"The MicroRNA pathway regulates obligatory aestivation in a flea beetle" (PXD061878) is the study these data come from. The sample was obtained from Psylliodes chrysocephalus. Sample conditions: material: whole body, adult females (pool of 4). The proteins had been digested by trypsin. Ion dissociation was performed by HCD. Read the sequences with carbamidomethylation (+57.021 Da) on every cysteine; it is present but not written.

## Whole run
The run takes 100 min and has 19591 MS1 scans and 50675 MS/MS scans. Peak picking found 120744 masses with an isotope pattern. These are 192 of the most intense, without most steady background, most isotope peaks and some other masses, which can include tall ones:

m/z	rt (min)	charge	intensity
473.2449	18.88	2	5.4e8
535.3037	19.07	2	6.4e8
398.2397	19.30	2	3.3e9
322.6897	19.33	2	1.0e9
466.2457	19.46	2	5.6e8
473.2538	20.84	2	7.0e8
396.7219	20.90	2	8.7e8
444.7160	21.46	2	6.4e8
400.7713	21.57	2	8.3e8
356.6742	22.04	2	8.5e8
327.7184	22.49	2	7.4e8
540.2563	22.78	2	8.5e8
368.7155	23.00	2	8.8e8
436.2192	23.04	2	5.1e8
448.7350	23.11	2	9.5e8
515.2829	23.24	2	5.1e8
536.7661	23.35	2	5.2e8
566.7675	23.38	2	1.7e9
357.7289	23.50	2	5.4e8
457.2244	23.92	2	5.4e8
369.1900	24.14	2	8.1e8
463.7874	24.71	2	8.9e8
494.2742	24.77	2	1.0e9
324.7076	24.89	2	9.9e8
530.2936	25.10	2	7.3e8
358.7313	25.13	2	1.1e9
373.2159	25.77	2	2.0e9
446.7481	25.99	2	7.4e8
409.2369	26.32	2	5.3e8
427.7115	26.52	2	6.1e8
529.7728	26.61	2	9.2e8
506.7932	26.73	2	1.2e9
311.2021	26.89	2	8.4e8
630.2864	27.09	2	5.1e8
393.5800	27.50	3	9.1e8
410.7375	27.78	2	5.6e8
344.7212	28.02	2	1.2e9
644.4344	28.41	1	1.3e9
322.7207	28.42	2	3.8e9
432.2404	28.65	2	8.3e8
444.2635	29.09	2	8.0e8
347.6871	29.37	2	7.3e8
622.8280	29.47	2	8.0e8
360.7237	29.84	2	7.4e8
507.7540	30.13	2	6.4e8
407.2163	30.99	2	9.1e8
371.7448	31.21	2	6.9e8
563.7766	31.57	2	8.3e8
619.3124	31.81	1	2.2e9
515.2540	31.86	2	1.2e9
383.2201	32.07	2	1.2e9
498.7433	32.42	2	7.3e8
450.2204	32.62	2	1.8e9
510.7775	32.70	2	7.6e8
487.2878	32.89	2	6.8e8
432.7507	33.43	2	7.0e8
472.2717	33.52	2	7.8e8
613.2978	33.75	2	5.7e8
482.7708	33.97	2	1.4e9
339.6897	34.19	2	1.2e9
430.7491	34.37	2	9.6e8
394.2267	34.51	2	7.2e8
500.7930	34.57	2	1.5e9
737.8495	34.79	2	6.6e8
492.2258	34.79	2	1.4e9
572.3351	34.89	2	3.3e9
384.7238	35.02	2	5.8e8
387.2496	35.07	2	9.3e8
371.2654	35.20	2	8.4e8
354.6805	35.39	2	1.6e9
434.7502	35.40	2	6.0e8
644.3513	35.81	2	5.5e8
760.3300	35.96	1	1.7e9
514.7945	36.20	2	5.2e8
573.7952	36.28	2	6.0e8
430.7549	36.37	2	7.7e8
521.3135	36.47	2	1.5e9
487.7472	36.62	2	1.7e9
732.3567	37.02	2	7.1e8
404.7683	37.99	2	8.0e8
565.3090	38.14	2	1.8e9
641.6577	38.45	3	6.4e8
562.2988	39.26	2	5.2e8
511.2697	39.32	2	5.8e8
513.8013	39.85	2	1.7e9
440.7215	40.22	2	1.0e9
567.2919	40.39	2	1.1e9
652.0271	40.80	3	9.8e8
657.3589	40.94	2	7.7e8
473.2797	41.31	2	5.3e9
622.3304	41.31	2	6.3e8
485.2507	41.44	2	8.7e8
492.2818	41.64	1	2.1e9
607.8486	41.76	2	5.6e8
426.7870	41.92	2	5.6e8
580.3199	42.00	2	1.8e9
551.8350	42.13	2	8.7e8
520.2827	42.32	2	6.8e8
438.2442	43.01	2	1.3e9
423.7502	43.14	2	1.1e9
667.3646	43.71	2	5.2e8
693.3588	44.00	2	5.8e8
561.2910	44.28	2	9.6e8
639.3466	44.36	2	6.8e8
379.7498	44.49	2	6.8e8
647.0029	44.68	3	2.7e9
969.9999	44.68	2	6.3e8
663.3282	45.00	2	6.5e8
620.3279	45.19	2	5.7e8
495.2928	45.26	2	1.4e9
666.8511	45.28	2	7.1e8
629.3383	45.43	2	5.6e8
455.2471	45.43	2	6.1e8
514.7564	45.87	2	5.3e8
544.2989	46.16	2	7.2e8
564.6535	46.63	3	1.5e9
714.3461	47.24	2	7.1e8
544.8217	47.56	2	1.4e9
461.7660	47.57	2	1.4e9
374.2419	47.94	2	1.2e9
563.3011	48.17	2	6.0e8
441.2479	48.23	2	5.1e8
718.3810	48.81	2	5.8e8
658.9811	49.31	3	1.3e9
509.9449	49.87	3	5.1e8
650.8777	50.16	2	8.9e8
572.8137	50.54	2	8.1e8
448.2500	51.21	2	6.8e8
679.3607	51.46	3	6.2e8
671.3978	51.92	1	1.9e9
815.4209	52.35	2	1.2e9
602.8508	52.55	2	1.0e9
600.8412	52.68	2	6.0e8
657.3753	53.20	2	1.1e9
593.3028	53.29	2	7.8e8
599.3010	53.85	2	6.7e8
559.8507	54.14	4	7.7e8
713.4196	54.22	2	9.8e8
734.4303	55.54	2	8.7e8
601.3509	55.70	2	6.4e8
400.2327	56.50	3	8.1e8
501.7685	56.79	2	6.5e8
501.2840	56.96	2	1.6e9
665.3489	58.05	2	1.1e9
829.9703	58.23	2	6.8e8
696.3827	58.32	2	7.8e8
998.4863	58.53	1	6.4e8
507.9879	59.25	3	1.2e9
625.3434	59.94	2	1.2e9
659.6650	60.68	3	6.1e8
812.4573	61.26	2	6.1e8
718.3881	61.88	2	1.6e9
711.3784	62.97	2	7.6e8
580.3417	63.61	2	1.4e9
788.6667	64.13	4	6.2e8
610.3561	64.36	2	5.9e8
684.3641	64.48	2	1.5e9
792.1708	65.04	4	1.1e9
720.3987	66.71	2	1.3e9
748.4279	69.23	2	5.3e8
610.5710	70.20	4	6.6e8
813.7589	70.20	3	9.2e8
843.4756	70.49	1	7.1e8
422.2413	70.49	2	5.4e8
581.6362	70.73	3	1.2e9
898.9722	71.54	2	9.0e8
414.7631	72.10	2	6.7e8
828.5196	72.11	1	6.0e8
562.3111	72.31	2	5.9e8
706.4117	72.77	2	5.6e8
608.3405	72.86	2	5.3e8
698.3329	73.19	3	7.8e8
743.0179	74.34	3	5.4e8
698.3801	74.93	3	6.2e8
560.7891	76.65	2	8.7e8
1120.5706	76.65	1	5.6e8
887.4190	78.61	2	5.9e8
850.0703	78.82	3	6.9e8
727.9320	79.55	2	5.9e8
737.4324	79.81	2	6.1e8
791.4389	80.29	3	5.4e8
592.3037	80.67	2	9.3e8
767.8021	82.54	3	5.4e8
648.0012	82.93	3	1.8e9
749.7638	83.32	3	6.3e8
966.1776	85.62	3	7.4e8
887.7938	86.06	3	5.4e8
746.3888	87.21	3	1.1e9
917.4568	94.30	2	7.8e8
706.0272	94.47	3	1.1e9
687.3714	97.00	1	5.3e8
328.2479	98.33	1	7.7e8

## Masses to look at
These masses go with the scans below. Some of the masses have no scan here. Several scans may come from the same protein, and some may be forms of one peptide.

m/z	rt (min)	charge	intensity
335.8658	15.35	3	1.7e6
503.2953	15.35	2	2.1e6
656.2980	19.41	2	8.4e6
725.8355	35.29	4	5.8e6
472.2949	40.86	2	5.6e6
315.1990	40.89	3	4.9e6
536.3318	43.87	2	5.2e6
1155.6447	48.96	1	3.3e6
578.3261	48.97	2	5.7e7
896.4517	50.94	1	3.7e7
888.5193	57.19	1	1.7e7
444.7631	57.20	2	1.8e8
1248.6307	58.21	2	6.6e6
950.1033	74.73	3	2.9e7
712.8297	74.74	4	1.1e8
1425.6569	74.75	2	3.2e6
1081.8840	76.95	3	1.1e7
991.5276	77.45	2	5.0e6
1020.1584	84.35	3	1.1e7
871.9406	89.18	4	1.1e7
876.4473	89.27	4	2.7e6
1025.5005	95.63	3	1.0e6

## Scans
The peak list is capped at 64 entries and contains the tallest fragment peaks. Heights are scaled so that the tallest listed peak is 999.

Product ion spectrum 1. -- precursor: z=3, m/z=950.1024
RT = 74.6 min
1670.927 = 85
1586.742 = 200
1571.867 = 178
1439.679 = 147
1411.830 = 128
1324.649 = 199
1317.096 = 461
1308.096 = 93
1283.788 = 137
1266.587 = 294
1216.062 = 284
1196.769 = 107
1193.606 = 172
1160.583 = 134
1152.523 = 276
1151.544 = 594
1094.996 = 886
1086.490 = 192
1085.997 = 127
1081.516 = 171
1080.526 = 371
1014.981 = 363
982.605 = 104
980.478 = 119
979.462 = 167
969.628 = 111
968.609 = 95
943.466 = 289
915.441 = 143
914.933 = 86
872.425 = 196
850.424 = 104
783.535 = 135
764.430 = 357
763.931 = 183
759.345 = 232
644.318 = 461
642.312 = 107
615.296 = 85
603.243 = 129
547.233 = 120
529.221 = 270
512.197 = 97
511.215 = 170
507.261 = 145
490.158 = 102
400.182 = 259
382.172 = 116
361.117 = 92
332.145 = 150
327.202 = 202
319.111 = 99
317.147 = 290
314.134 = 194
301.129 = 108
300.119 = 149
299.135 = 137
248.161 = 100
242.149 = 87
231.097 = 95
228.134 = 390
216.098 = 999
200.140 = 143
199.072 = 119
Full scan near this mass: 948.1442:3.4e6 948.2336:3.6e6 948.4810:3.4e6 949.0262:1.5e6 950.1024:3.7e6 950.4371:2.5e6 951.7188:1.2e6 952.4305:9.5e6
Call: SQTTEICAEELFDMLHAIDHCVTK
Probability correct: 99%
Other contenders: none in contention
Source protein: Cytochrome b-c1 complex subunit 6 (PSYICH_LOCUS8453, A0A9P0D0S8)
Peak identities: b2+ = 216.098; y18++ = 1094.996; y19++ = 1151.544; y5+ = 644.318; y22++ = 1317.096; y9+ = 1080.526; y17++ = 1014.981; y21++ = 1266.587; b3+ = 317.147; y8+ = 943.466; y20++ = 1216.062; b5-H2O+ = 529.221; b4-H2O+ = 400.182; y6+ = 759.345; y13+ = 1586.742; y11+ = 1324.649; y7+ = 872.425; int. TTE-H2O = 314.134; y18-NH3++ = 1086.490; y10+ = 1193.606; y16++ = 979.462; int. TTE = 332.145; b3-NH3+ = 300.119; y12+ = 1439.679; y4+ = 507.261; y15++ 13C = 915.441; b3-H2O+ = 299.135; y18-H2O++ = 1085.997; b5+ = 547.233; b2-NH3+ = 199.072; b6-H2O+ = 642.312; y14++ = 850.424; int. CAEE = 490.158; y2+ = 248.161; int. TE = 231.097; y22-H2O++ = 1308.096; int. CAE = 361.117; y15++ = 914.933

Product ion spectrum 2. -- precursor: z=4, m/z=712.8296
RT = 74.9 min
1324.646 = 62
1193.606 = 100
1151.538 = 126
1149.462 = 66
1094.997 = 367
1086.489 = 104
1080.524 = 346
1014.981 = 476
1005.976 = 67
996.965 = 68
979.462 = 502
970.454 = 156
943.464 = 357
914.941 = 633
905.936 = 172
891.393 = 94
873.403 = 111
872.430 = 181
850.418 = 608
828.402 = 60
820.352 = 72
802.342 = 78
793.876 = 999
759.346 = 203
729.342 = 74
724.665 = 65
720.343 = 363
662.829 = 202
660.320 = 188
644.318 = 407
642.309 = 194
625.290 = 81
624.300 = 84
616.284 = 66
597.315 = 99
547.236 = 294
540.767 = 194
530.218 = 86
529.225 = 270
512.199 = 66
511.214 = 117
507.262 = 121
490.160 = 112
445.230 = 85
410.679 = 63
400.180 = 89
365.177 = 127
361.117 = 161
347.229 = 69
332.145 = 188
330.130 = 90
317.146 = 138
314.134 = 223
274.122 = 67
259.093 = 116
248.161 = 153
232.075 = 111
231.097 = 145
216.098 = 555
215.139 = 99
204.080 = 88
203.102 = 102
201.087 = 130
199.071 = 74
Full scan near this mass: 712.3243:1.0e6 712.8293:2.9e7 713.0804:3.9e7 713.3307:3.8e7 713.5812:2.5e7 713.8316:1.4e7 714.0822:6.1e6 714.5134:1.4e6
The same neutral mass as scan 1, at another charge and at about the same time. The peaks in common include that scan's y10+, y11+, y14++, y15++, y16++, y17++, y18++ and y19++.
Call: SQTTEICAEELFDMLHAIDHCVTK
Probability correct: 99%
Other contenders: none in contention
Source protein: Cytochrome b-c1 complex subunit 6 (PSYICH_LOCUS8453, A0A9P0D0S8)
Peak identities: y13++ = 793.876; y15++ = 914.941; y14++ = 850.418; b2+ = 216.098; y16++ = 979.462; y17++ = 1014.981; y5+ = 644.318; y18++ = 1094.997; y12++ = 720.343; y8+ = 943.464; y9+ = 1080.524; b5+ = 547.236; b5-H2O+ = 529.225; int. TTE-H2O = 314.134; y6+ = 759.346; y11++ = 662.829; y9++ = 540.767; b6-H2O+ = 642.309; int. TTE = 332.145; b6+ = 660.320; y7+ = 872.430; y15-H2O++ = 905.936; int. CAE = 361.117; y16-H2O++ = 970.454; y2+ = 248.161; int. TE = 231.097; b3+ = 317.146; int. AE = 201.087; y19++ = 1151.538; y4+ = 507.262; int. EE = 259.093; int. CAEE = 490.160; int. CA = 232.075; y18-NH3++ = 1086.489; int. TT = 203.102; y10+ = 1193.606; y10++ = 597.315; b8+ = 891.393; int. AEE = 330.130; b4-H2O+ = 400.180; int. CA-CO = 204.080; int. TTEI = 445.230; b7-H2O+ = 802.342; b2-NH3+ = 199.071; b7+ = 820.352; y3+ = 347.229; y17-H2O++ = 1005.976; int. IC = 274.122; y11+ = 1324.646

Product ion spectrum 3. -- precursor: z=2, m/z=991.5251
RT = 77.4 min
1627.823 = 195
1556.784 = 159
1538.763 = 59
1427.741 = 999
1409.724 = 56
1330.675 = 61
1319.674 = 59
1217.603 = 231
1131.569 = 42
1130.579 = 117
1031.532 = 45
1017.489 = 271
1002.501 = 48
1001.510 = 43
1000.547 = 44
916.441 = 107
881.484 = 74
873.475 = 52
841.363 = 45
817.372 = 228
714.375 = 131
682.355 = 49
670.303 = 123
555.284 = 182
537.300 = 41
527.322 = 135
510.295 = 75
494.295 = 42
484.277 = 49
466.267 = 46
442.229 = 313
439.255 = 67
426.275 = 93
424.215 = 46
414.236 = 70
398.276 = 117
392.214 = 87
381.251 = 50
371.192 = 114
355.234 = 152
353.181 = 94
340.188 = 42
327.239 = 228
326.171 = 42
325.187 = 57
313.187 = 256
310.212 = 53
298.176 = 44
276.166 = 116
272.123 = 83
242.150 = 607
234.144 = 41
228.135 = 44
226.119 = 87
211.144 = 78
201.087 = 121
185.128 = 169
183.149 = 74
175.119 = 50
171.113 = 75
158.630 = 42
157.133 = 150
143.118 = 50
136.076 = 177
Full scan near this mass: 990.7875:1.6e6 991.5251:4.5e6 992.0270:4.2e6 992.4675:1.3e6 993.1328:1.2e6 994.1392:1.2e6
Call: AIGLAEPLSITVFDYGTSK
Probability correct: 99%
Other contenders: none in contention
Source protein: S-adenosylmethionine synthase (PSYICH_LOCUS13499, A0A9P0D1E4)
Peak identities: y13+ = 1427.741; b3+ = 242.150; y9+ = 1017.489; y11+ = 1217.603; a4+ = 327.239; y7+ = 817.372; y15+ = 1627.823; imm Y = 136.076; b2+ = 185.128; y14+ = 1556.784; b4+ = 355.234; a2+ = 157.133; y13++ = 714.375; y6+ = 670.303; int. AE = 201.087; a5+ = 398.276; y10+ = 1130.579; int. GLAE = 371.192; y8+ = 916.441; b5+ = 426.275; y4+ = 392.214; int. PL = 211.144; int. IG = 171.113; int. PL-CO = 183.149; y14-H2O+ = 1538.763; y13-H2O+ = 1409.724; int. IG-CO = 143.118; int. PLS = 298.176; int. EPL = 340.188; y2+ = 234.144; b6-H2O+ = 537.300

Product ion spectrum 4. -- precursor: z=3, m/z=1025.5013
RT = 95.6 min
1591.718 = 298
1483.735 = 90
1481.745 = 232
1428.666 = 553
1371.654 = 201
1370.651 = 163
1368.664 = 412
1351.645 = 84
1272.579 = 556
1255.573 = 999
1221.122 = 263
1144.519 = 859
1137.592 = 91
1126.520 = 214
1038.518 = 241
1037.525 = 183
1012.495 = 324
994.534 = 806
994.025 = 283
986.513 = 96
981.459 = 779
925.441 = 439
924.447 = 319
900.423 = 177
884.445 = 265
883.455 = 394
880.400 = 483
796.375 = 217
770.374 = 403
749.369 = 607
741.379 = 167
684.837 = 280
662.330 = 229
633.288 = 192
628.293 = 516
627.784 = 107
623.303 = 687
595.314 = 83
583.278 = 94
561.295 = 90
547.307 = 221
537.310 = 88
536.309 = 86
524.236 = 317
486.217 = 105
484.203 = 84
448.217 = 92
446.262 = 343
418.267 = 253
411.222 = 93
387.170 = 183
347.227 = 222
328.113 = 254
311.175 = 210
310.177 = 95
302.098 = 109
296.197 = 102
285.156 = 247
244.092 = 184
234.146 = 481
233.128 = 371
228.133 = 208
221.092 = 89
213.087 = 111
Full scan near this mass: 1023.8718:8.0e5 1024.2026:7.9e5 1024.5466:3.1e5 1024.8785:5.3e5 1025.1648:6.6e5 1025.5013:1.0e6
Call: DPDPVVFLENELLYGVQYTMSDEALSK isolated at M+2
Probability correct: 98%
Other contenders: none in contention
Source protein: Pyruvate dehydrogenase E1 component subunit beta (PSYICH_LOCUS291, A0A9P0CI83)
Peak identities: b11+ = 1255.573; y10+ = 1144.519; y9+ = 981.459; b6+ = 623.303; y7+ = 749.369; y11+ = 1272.579; y13+ = 1428.666; y8+ = 880.400; y2+ = 234.146; b12+ = 1368.664; b7+ = 770.374; b8+ = 883.455; b9+ = 1012.495; b5+ = 524.236; y14+ = 1591.718; b3+ = 328.113; y4+ = 418.267; int. GVQ = 285.156; b13+ = 1481.745; y6+ = 662.330; y3+ = 347.227; y5+ = 547.307; y14++ = 796.375; b10+ = 1126.520; int. VQ = 228.133; y12+ = 1371.654; int. EN = 244.092; b2+ = 213.087; y11-H2O++ = 627.784; int. LENE = 486.217; int. PVV = 296.197; int. DPVV = 411.222; int. YGVQ = 448.217; int. YG = 221.092; b12-NH3+ = 1351.645

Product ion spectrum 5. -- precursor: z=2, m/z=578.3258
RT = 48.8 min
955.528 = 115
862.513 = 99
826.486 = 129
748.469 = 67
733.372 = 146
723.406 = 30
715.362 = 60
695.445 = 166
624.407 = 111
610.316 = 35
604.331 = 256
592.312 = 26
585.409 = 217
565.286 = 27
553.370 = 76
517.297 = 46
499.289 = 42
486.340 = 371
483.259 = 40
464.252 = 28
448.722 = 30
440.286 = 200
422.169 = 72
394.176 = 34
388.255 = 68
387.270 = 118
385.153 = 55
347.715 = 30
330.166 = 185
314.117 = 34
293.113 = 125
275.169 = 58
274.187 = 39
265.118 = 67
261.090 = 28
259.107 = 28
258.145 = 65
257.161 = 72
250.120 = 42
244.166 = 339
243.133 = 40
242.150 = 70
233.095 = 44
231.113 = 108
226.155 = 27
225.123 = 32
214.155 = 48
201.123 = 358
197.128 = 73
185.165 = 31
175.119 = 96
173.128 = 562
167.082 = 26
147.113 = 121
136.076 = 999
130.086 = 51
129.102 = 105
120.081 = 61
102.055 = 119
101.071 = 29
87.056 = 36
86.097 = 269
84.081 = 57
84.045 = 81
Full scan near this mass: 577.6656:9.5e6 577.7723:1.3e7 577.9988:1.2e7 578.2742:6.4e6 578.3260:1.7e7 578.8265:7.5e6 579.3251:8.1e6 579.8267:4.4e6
Call: SLEMAALPVPK
Probability correct: 99%
Other contenders: none in contention
Source protein: Pyruvate dehydrogenase E1 component subunit beta (PSYICH_LOCUS291, A0A9P0CI83)
Peak identities: a2+ = 173.128; b2+ = 201.123; y2+ = 244.166; imm L/I = 86.097; y4+ = 440.286; b3+ = 330.166; y7+ = 695.445; y8+ = 826.486; y1+ = 147.113; imm E = 102.055; y9+ = 955.528; y6+ = 624.407; y1-H2O+ = 129.102; imm E-H2O = 84.045; y5+ = 553.370; imm K-NH3 = 84.081; y1-NH3+ = 130.086; y2-H2O+ = 226.155
Probably co-isolated: QLKEQLENYVVLVR (3+, m/z 577.67): y1+ = 175.119; b2+ = 242.150; y2+ = 274.187; y3+ = 387.270; y4+ = 486.340; b4+ = 499.289; y5+ = 585.409; y6+ = 748.469; y7+ = 862.513

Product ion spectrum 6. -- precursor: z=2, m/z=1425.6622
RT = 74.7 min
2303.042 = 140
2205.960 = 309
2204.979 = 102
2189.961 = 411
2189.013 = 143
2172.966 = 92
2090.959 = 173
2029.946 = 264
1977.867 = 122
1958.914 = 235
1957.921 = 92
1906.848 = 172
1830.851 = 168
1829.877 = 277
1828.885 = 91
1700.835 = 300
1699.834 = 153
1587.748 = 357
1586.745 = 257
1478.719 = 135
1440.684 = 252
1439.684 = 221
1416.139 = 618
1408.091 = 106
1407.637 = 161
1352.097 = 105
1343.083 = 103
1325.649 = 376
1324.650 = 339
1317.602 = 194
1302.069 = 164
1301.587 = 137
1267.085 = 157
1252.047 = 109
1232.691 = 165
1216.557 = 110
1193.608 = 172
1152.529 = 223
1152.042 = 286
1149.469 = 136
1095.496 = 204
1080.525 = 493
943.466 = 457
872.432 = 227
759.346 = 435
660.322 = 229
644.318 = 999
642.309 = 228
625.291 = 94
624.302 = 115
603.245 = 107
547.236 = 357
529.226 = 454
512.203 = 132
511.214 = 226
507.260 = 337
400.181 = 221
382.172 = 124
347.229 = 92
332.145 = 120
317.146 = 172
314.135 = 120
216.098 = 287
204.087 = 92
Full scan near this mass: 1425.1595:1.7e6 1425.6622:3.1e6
Call: SQTTEICAEELFDMLHAIDHCVTK isolated at M+2
Probability correct: 99%
Other contenders: none in contention
Source protein: Cytochrome b-c1 complex subunit 6 (PSYICH_LOCUS8453, A0A9P0D0S8)
Peak identities: y5+ = 644.318; prec-NH3++ = 1416.139; y9+ = 1080.525; y8+ = 943.466; b5-H2O+ = 529.226; y6+ = 759.346; y11+ 13C = 1325.649; y13+ 13C = 1587.748; b5+ = 547.236; y11+ = 1324.650; y4+ = 507.260; y14+ 13C = 1700.835; b2+ = 216.098; y15+ 13C = 1829.877; y13+ = 1586.745; y12+ 13C = 1440.684; y16+ 13C = 1958.914; b6+ = 660.322; b6-H2O+ = 642.309; y7+ = 872.432; y12+ = 1439.684; b4-H2O+ = 400.181; b3+ = 317.146; y10+ = 1193.608; y14+ = 1699.834; b10+ = 1149.469; int. TTE-H2O = 314.135; int. TTE = 332.145; b23-NH3++ = 1343.083; b19+ = 2204.979; y16+ = 1957.921; y3+ = 347.229; y15+ = 1828.885

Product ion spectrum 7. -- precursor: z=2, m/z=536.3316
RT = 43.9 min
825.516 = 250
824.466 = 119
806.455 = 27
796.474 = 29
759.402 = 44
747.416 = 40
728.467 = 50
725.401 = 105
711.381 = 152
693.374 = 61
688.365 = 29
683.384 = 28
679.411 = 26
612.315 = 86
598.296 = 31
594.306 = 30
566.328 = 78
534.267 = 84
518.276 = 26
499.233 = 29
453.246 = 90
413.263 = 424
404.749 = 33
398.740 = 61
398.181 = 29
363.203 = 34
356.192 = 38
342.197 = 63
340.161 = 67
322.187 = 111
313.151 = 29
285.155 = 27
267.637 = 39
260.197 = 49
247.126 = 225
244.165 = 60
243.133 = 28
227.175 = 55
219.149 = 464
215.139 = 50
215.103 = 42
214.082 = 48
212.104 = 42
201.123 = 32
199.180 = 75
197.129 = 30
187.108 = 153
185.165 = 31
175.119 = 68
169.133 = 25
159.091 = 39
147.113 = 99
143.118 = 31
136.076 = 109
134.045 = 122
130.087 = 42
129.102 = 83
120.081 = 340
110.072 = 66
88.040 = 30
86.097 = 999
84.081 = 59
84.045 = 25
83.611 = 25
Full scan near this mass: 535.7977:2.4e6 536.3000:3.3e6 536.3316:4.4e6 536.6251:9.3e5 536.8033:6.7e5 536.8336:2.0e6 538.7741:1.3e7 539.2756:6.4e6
Call: FVPNQLILK
Probability correct: 55%
Other contenders: none in contention
Source protein: Cytochrome P450 (PSYICH_LOCUS5050, A0A9P0CQJ6), if the peptide is right
Peak identities: imm L/I = 86.097; a2+ = 219.149; y7++ = 413.263; imm F = 120.081; y7+ = 825.516; y1+ = 147.113; int. PNQL = 453.246; y1-H2O+ = 129.102; int. PNQLI = 566.328; int. LI-CO = 199.180; int. PNQ = 340.161; imm K-NH3 = 84.081; int. LI = 227.175; y6+ = 728.467; y2+ = 260.197; y1-NH3+ = 130.087; int. PN = 212.104; int. NQL = 356.192; y7-NH3++ = 404.749; int. VP = 197.129; int. PNQLIL = 679.411; int. VP-CO = 169.133; imm Q-NH3 = 84.045

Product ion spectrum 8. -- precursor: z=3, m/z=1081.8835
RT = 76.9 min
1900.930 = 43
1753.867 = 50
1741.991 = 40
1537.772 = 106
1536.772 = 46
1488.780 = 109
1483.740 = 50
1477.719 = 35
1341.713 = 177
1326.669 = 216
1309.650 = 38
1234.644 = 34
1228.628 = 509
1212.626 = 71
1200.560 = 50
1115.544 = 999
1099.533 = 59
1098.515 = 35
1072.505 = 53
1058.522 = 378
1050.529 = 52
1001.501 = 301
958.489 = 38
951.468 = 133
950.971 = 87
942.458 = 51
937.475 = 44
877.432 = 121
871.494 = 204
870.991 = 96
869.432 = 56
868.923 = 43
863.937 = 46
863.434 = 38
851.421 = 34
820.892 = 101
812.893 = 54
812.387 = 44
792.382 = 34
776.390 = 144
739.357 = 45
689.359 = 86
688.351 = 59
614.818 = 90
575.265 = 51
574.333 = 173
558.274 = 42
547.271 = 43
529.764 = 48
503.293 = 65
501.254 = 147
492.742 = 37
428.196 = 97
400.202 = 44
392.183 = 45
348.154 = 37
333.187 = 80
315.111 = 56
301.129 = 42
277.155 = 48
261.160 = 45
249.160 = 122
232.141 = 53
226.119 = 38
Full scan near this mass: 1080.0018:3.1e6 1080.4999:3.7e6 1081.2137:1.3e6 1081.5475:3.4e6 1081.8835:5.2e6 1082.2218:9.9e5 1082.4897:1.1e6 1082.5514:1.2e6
Call: YIDEQTVIHINPCGLFIIGGPQSDAGLTGR isolated at M+2
Probability correct: 99%
Other contenders: none in contention
Source protein: S-adenosylmethionine synthase (PSYICH_LOCUS13499, A0A9P0D1E4)
Peak identities: y12+ = 1115.544; y13+ = 1228.628; y11+ = 1058.522; y10+ = 1001.501; b11+ = 1326.669; y14+ = 1341.713; y6+ = 574.333; y10++ = 501.254; y8+ = 776.390; b16++ 13C = 951.468; a2+ = 249.160; b15++ = 877.432; y15+ = 1488.780; b14++ = 820.892; int. PCGL = 428.196; y13++ = 614.818; b16++ = 950.971; y7+ = 689.359; y3+ = 333.187; b10+ = 1212.626; y5+ = 503.293; int. PCGLFI = 688.351; b9+ = 1099.533; b15-NH3++ 13C = 869.432; int. PCG = 315.111; y2+ = 232.141; int. PCGLF = 575.265; b16-NH3++ = 942.458; b15+ = 1753.867; b2+ = 277.155; y11++ = 529.764; int. LF = 261.160; b3+ = 392.183; b15-NH3++ = 868.923; b16+ = 1900.930; y12++ = 558.274; int. PQ = 226.119; y19++ = 958.489; b11-NH3+ = 1309.650; y10-NH3++ = 492.742; y12-NH3+ = 1098.515; b13++ = 792.382

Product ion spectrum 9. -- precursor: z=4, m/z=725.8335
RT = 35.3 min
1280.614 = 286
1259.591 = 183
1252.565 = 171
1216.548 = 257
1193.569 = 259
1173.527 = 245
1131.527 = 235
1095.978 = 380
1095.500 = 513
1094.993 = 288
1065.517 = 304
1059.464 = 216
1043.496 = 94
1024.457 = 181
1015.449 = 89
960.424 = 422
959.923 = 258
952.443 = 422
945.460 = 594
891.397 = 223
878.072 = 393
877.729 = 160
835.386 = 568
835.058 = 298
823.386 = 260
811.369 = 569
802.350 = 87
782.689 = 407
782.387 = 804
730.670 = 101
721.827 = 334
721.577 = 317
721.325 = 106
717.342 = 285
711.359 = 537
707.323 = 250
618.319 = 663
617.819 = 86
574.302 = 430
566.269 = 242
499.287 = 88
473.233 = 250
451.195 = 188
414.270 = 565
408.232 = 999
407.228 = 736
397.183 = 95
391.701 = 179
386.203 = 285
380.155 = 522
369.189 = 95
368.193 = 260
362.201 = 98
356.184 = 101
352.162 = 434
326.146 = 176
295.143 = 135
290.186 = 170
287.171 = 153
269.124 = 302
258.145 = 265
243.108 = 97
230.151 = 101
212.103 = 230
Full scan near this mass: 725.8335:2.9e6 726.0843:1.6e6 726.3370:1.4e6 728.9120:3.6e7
Call: GPNGAASGVAAQHSQCFGAWYAHCPGLK isolated at M+1
Probability correct: 95%
Other contenders: none in contention
Source protein: Pyruvate dehydrogenase E1 component subunit beta (PSYICH_LOCUS291, A0A9P0CI83)
Peak identities: b10+ = 782.387; y8+ = 945.460; y22+++ = 811.369; y23+++ 13C = 835.386; y4+ = 414.270; y6+ = 711.359; b5-NH3+ = 380.155; b22++ 13C = 1095.500; y5+ = 574.302; y16++ 13C = 960.424; y25+++ 13C = 878.072; prec-NH3++++ 13C2 = 721.827; prec-NH3++++ 13C = 721.577; b3+ = 269.124; y23+++ = 835.058; b22++ = 1094.993; y16++ = 959.923; y22++ = 1216.548; y8++ = 473.233; y9++ = 566.269; y9+ = 1131.527; int. PN = 212.103; y15++ = 891.397; b21++ = 1059.464; b6-NH3+ = 451.195; y11+ = 1259.591; y7++ = 391.701; b4+ = 326.146; y25+++ = 877.729; prec-NH3++++ = 721.325; y6++ = 356.184; int. NGA = 243.108; b5+ = 397.183; a5+ = 369.189; y17-NH3++ = 1015.449

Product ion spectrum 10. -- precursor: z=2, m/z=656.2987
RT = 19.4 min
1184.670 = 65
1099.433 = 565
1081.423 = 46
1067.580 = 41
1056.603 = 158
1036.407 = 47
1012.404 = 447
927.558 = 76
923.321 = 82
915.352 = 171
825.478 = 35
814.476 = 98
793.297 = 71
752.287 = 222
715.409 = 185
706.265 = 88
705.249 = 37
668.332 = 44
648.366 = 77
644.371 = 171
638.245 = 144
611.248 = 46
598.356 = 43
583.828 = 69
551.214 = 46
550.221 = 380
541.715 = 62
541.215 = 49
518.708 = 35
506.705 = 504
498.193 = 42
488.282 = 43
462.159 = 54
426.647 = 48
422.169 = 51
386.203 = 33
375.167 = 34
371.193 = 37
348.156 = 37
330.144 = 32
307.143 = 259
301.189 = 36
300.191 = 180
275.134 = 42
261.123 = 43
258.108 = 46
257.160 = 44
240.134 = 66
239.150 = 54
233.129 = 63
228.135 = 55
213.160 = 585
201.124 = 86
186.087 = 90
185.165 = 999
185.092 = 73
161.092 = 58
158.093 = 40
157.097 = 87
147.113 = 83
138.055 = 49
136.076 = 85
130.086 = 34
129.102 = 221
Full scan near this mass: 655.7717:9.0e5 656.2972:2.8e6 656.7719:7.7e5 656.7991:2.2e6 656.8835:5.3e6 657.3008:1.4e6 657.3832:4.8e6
Call: VISPYNSEDCK
Probability correct: 99%
Other contenders: none in contention
Source protein: Pyruvate dehydrogenase E1 component subunit beta (PSYICH_LOCUS291, A0A9P0CI83)
Peak identities: a2+ = 185.165; b2+ = 213.160; y9+ = 1099.433; y8++ = 506.705; y8+ = 1012.404; y9++ = 550.221; y2+ = 307.143; y6+ = 752.287; y1-H2O+ = 129.102; b3+ = 300.191; y7+ = 915.352; y5+ = 638.245; int. PYNSED = 706.265; int. SP-CO = 157.097; int. IS = 201.124; imm Y = 136.076; y1+ = 147.113; int. SP = 185.092; int. PY-CO = 233.129; y9-H2O++ 13C = 541.715; y3+ = 422.169; y9-H2O++ = 541.215; y9-H2O+ = 1081.423; y4+ = 551.214; int. PY = 261.123; y8-NH3++ = 498.193; int. SPY = 348.156; y1-NH3+ = 130.086; int. PYN = 375.167; int. SPY-H2O = 330.144
Probably co-isolated: KQELVAGVQNVK (2+, m/z 656.88): b2+ = 257.160; b3+ = 386.203; y4+ = 488.282; b5+ = 598.356; y6+ = 644.371; y7+ = 715.409; y8+ = 814.476; b8+ = 825.478; y9+ = 927.558; y10+ = 1056.603; b10+ = 1067.580

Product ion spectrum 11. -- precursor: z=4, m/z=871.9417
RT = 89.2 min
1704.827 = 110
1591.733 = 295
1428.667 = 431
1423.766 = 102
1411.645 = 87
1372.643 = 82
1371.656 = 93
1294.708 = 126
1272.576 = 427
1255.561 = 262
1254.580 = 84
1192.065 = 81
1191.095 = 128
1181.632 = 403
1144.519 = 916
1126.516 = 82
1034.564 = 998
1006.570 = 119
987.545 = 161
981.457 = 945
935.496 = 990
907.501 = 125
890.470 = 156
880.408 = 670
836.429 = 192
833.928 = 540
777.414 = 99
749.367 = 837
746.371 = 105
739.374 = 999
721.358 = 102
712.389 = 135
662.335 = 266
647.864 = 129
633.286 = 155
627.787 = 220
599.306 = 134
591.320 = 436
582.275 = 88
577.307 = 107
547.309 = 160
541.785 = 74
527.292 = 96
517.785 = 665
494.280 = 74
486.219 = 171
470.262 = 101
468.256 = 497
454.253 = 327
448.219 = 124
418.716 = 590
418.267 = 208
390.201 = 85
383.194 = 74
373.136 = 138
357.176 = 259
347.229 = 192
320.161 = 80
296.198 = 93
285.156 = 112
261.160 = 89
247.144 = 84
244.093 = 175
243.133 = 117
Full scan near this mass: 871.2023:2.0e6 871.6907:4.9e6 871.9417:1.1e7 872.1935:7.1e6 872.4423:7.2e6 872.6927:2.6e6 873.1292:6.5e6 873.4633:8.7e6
Call: AAIRDPDPVVFLENELLYGVQYTMSDEALSK isolated at M+1
Probability correct: 99%
Other contenders: none in contention
Source protein: Pyruvate dehydrogenase E1 component subunit beta (PSYICH_LOCUS291, A0A9P0CI83)
Peak identities: b7+ = 739.374; b10+ = 1034.564; b9+ = 935.496; y9+ = 981.457; y10+ = 1144.519; y7+ = 749.367; y8+ = 880.408; b10++ = 517.785; b8++ = 418.716; b15++ = 833.928; b9++ = 468.256; b11++ = 591.320; y13+ = 1428.667; y11+ = 1272.576; b11+ = 1181.632; y14+ = 1591.733; y6+ = 662.335; y11-NH3+ = 1255.561; int. LEN = 357.176; y11-H2O++ = 627.787; y4+ = 418.267; b8+ = 836.429; y3+ = 347.229; int. EN = 244.093; int. LENE = 486.219; y5+ = 547.309; b16++ = 890.470; int. ENE = 373.136; b13++ = 712.389; b12++ = 647.864; b12+ = 1294.708; a9+ = 907.501; int. YGVQ = 448.219; a10+ = 1006.570; int. LE = 243.133; int. GVQ = 285.156; y15+ = 1704.827; b7-H2O+ = 721.358; b13+ = 1423.766; int. NELL = 470.262; b5+ = 527.292; y12+ = 1371.656; int. PVV = 296.198; int. FL = 261.160; y13-NH3+ = 1411.645; int. FLE = 390.201; y11-H2O+ = 1254.580; int. VF = 247.144; y10-H2O+ = 1126.516; int. YGV = 320.161

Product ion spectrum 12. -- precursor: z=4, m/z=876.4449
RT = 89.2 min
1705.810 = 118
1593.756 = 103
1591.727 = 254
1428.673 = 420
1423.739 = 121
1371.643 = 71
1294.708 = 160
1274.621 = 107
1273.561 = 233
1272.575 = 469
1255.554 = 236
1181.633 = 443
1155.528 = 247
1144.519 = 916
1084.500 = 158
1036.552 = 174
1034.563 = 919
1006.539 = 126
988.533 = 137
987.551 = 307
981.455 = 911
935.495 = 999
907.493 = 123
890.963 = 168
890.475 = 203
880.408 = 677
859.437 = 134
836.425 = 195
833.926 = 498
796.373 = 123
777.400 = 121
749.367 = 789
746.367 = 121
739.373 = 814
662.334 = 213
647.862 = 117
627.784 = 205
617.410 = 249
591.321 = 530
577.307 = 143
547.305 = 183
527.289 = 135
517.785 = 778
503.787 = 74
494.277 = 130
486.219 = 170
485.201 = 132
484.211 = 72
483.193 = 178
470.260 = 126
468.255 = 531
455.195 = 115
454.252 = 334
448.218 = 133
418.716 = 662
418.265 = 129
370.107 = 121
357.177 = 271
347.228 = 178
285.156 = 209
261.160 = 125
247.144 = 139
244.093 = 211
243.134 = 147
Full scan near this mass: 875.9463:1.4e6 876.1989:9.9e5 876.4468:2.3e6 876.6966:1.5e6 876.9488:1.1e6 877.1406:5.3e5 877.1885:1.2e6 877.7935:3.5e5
Call: AAIRDPDPVVFLENELLYGVQYTM(+15.99)SDEALSK isolated at M+3
Probability correct: 98%
Other contenders: none in contention
Source protein: Pyruvate dehydrogenase E1 component subunit beta (PSYICH_LOCUS291, A0A9P0CI83)
Peak identities: b9+ = 935.495; b10+ = 1034.563; b7+ = 739.373; y7+ = 749.367; b10++ = 517.785; b8++ = 418.716; b9++ = 468.255; b11++ = 591.321; b15++ = 833.926; b11+ = 1181.633; int. LEN = 357.177; y6+ = 662.334; int. EN = 244.093; int. GVQ = 285.156; b16++ = 890.475; b8+ = 836.425; y5+ = 547.305; y3+ = 347.228; int. LENE = 486.219; b12+ = 1294.708; int. LE = 243.134; int. VF = 247.144; b5+ = 527.289; int. YGVQ = 448.218; y4+ = 418.265; int. NELL = 470.260; int. FL = 261.160; a9+ = 907.493; b12++ = 647.862; y22-NH3++ = 1274.621

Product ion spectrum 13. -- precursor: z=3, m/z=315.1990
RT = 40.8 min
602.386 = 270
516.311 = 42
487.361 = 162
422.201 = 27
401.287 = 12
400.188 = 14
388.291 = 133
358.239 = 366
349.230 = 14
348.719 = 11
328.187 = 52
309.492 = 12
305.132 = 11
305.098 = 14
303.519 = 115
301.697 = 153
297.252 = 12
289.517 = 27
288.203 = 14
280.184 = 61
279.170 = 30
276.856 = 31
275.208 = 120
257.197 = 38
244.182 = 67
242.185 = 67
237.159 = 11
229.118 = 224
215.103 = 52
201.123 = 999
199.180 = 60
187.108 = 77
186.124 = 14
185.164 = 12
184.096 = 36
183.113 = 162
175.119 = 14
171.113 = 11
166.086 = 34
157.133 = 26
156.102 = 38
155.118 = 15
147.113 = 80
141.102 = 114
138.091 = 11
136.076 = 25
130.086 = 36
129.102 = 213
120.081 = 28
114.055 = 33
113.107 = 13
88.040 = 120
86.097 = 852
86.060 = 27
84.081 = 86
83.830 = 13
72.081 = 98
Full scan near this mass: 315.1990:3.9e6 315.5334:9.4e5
Call: DLLDVIKK
Probability correct: 99%
Other contenders: none in contention
Source protein: S-adenosylmethionine synthase (PSYICH_LOCUS13499, A0A9P0D1E4)
Peak identities: a2+ = 201.123; imm L/I = 86.097; y6++ = 358.239; y5+ = 602.386; b2+ = 229.118; y1-H2O+ = 129.102; y4+ = 487.361; y5++ = 301.697; y3+ = 388.291; y2+ = 275.208; a1+ = 88.040; imm V = 72.081; imm K-NH3 = 84.081; y1+ = 147.113; int. DV-CO = 187.108; int. IK = 242.185; y4++ = 244.182; int. DV = 215.103; int. LDV = 328.187; y2-H2O+ = 257.197; y1-NH3+ = 130.086; y7+++ = 276.856; y6-H2O++ = 349.230

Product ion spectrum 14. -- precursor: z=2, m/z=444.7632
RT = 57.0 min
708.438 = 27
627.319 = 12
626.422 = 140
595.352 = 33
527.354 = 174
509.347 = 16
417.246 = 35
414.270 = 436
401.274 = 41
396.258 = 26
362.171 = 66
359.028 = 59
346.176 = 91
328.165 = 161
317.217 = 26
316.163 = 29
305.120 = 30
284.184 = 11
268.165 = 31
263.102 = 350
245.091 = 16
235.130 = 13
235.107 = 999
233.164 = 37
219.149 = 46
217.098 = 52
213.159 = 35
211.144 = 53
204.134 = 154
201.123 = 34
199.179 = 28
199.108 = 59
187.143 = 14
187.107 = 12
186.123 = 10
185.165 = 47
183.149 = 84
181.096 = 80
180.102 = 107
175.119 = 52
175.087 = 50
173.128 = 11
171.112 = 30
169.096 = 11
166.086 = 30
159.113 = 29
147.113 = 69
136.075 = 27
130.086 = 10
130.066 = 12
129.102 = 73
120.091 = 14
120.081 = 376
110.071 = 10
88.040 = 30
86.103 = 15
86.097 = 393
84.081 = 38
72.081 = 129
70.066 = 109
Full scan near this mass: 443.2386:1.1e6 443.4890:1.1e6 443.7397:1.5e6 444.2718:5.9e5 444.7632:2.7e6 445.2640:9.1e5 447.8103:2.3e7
Call: DFVLPIGK
Probability correct: 99%
Other contenders: none in contention
Source protein: Pyruvate dehydrogenase E1 component subunit beta (PSYICH_LOCUS291, A0A9P0CI83)
Peak identities: a2+ = 235.107; y4+ = 414.270; imm L/I = 86.097; imm F = 120.081; b2+ = 263.102; y5+ = 527.354; y2+ = 204.134; y6+ = 626.422; imm V = 72.081; imm P = 70.066; int. LP-CO = 183.149; y1-H2O+ = 129.102; y1+ = 147.113; b3+ = 362.171; int. LP = 211.144; int. VL-CO = 185.165; imm K-NH3 = 84.081; int. VL = 213.159; int. PIG = 268.165; a1+ = 88.040; int. IG = 171.112; y3+ = 317.217; y4-H2O+ = 396.258; b2-H2O+ = 245.091; y2-NH3+ = 187.107; y2-H2O+ = 186.123; y1-NH3+ = 130.086

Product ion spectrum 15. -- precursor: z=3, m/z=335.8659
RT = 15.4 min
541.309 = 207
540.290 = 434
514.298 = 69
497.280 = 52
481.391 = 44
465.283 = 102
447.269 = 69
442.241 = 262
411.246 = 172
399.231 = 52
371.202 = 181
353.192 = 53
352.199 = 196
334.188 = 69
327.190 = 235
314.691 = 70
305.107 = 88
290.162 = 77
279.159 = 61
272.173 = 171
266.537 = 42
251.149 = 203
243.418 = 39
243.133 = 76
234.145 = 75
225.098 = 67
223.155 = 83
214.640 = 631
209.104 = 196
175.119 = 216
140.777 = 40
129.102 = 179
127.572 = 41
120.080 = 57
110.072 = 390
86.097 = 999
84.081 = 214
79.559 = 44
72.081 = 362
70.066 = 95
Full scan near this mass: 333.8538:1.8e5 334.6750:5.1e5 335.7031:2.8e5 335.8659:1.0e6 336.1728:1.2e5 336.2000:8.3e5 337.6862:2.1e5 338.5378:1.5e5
Call: HITLVAHSK
Probability correct: 99%
Other contenders: none in contention
Source protein: Pyruvate dehydrogenase E1 component subunit beta (PSYICH_LOCUS291, A0A9P0CI83)
Peak identities: imm L/I = 86.097; imm H = 110.072; imm V = 72.081; y4+ = 442.241; imm K-NH3 = 84.081; y5+ = 541.309; b2+ = 251.149; int. AH = 209.104; b3+ = 352.199; y3+ = 371.202; y1-H2O+ = 129.102; b4+ = 465.283; a2+ = 223.155; y2+ = 234.145; b3-H2O+ = 334.188; b4-H2O+ = 447.269; int. HS = 225.098; y3-H2O+ = 353.192

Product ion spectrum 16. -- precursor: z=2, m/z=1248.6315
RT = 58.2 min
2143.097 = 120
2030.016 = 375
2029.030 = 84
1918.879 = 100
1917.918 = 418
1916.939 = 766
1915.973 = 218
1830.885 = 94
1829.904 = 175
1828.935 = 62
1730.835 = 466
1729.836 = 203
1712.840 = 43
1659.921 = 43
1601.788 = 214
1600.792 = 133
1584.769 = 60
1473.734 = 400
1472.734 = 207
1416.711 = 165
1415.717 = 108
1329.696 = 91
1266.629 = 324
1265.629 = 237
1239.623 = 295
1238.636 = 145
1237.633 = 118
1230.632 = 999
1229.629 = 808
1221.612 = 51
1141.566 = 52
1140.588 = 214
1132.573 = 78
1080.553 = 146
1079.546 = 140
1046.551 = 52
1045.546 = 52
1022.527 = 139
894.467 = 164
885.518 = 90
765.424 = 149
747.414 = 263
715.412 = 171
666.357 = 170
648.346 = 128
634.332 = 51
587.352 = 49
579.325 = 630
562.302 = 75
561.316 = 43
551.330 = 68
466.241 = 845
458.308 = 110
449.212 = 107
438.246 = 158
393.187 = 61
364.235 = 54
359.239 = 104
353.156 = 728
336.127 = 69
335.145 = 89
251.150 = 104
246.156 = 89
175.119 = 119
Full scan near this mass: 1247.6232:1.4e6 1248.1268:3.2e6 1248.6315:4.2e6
Call: TNHLISVEQGWPSCGIGAEVLAR isolated at M+2
Probability correct: 99%
Other contenders: none in contention
Source protein: Pyruvate dehydrogenase E1 component subunit beta (PSYICH_LOCUS291, A0A9P0CI83)
Peak identities: y12+ 13C = 1230.632; b4+ = 466.241; y12+ = 1229.629; b3+ = 353.156; b5+ = 579.325; y16+ 13C = 1730.835; y14+ 13C = 1473.734; b11+ 13C = 1266.629; b7-H2O+ = 747.414; b11+ = 1265.629; y15+ 13C = 1601.788; y14+ = 1472.734; y16+ = 1729.836; y7+ = 715.412; b6+ = 666.357; y13+ 13C = 1416.711; b8+ = 894.467; a4+ = 438.246; b7+ = 765.424; b10+ 13C = 1080.553; prec-H2O++ = 1238.636; b10+ = 1079.546; b9+ = 1022.527; y15+ = 1600.792; b6-H2O+ = 648.346; y1+ = 175.119; a11+ = 1237.633; y4+ = 458.308; y13+ = 1415.717; b4-NH3+ = 449.212; y3+ = 359.239; int. HL = 251.150; y9+ = 885.518; y2+ = 246.156; b3-H2O+ = 335.145; y19+ = 2029.030; y11+ = 1132.573; b5-NH3+ = 562.302; b3-NH3+ = 336.127; a5+ = 551.330; int. HLI = 364.235; y10+ 13C = 1046.551; y10+ = 1045.546; y5+ = 587.352; b5-H2O+ = 561.316

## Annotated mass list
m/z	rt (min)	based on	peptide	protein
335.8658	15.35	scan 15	HITLVAHSK	Pyruvate dehydrogenase E1 component subunit beta (A0A9P0CI83)
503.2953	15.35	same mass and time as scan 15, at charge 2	HITLVAHSK	Pyruvate dehydrogenase E1 component subunit beta (A0A9P0CI83)
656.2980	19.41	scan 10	VISPYNSEDCK	Pyruvate dehydrogenase E1 component subunit beta (A0A9P0CI83)
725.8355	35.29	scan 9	GPNGAASGVAAQHSQCFGAWYAHCPGLK isolated at M+1	Pyruvate dehydrogenase E1 component subunit beta (A0A9P0CI83)
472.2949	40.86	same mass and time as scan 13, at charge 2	DLLDVIKK	S-adenosylmethionine synthase (A0A9P0D1E4)
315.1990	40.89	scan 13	DLLDVIKK	S-adenosylmethionine synthase (A0A9P0D1E4)
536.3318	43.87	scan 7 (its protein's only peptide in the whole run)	FVPNQLILK (uncertain)	Cytochrome P450 (A0A9P0CQJ6), if the peptide is right (rests on one peptide)
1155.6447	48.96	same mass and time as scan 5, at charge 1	SLEMAALPVPK	Pyruvate dehydrogenase E1 component subunit beta (A0A9P0CI83)
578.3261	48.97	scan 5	SLEMAALPVPK	Pyruvate dehydrogenase E1 component subunit beta (A0A9P0CI83)
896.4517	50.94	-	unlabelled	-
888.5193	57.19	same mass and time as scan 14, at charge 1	DFVLPIGK	Pyruvate dehydrogenase E1 component subunit beta (A0A9P0CI83)
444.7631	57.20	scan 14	DFVLPIGK	Pyruvate dehydrogenase E1 component subunit beta (A0A9P0CI83)
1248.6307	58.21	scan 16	TNHLISVEQGWPSCGIGAEVLAR isolated at M+2	Pyruvate dehydrogenase E1 component subunit beta (A0A9P0CI83)
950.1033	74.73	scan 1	SQTTEICAEELFDMLHAIDHCVTK	Cytochrome b-c1 complex subunit 6 (A0A9P0D0S8)
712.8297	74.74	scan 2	SQTTEICAEELFDMLHAIDHCVTK	Cytochrome b-c1 complex subunit 6 (A0A9P0D0S8)
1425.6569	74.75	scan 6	SQTTEICAEELFDMLHAIDHCVTK isolated at M+2	Cytochrome b-c1 complex subunit 6 (A0A9P0D0S8)
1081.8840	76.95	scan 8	YIDEQTVIHINPCGLFIIGGPQSDAGLTGR isolated at M+2	S-adenosylmethionine synthase (A0A9P0D1E4)
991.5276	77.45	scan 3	AIGLAEPLSITVFDYGTSK	S-adenosylmethionine synthase (A0A9P0D1E4)
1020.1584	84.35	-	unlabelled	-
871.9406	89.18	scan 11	AAIRDPDPVVFLENELLYGVQYTMSDEALSK isolated at M+1	Pyruvate dehydrogenase E1 component subunit beta (A0A9P0CI83)
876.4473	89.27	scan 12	AAIRDPDPVVFLENELLYGVQYTM(+15.99)SDEALSK isolated at M+3	Pyruvate dehydrogenase E1 component subunit beta (A0A9P0CI83)
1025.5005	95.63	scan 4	DPDPVVFLENELLYGVQYTMSDEALSK isolated at M+2	Pyruvate dehydrogenase E1 component subunit beta (A0A9P0CI83)

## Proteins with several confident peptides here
- Scans 3, 8 and 13: 3 peptides of S-adenosylmethionine synthase (PSYICH_LOCUS13499, A0A9P0D1E4). These scans cover residues 244-273, 330-348 and 353-360 of its 426 residues.
- Scans 4, 5, 9, 10, 11, 12, 14, 15 and 16: 8 peptides of Pyruvate dehydrogenase E1 component subunit beta (PSYICH_LOCUS291, A0A9P0CI83). These scans cover residues 146-184, 189-227, 236-244, 286-308 and 337-347 of its 360 residues.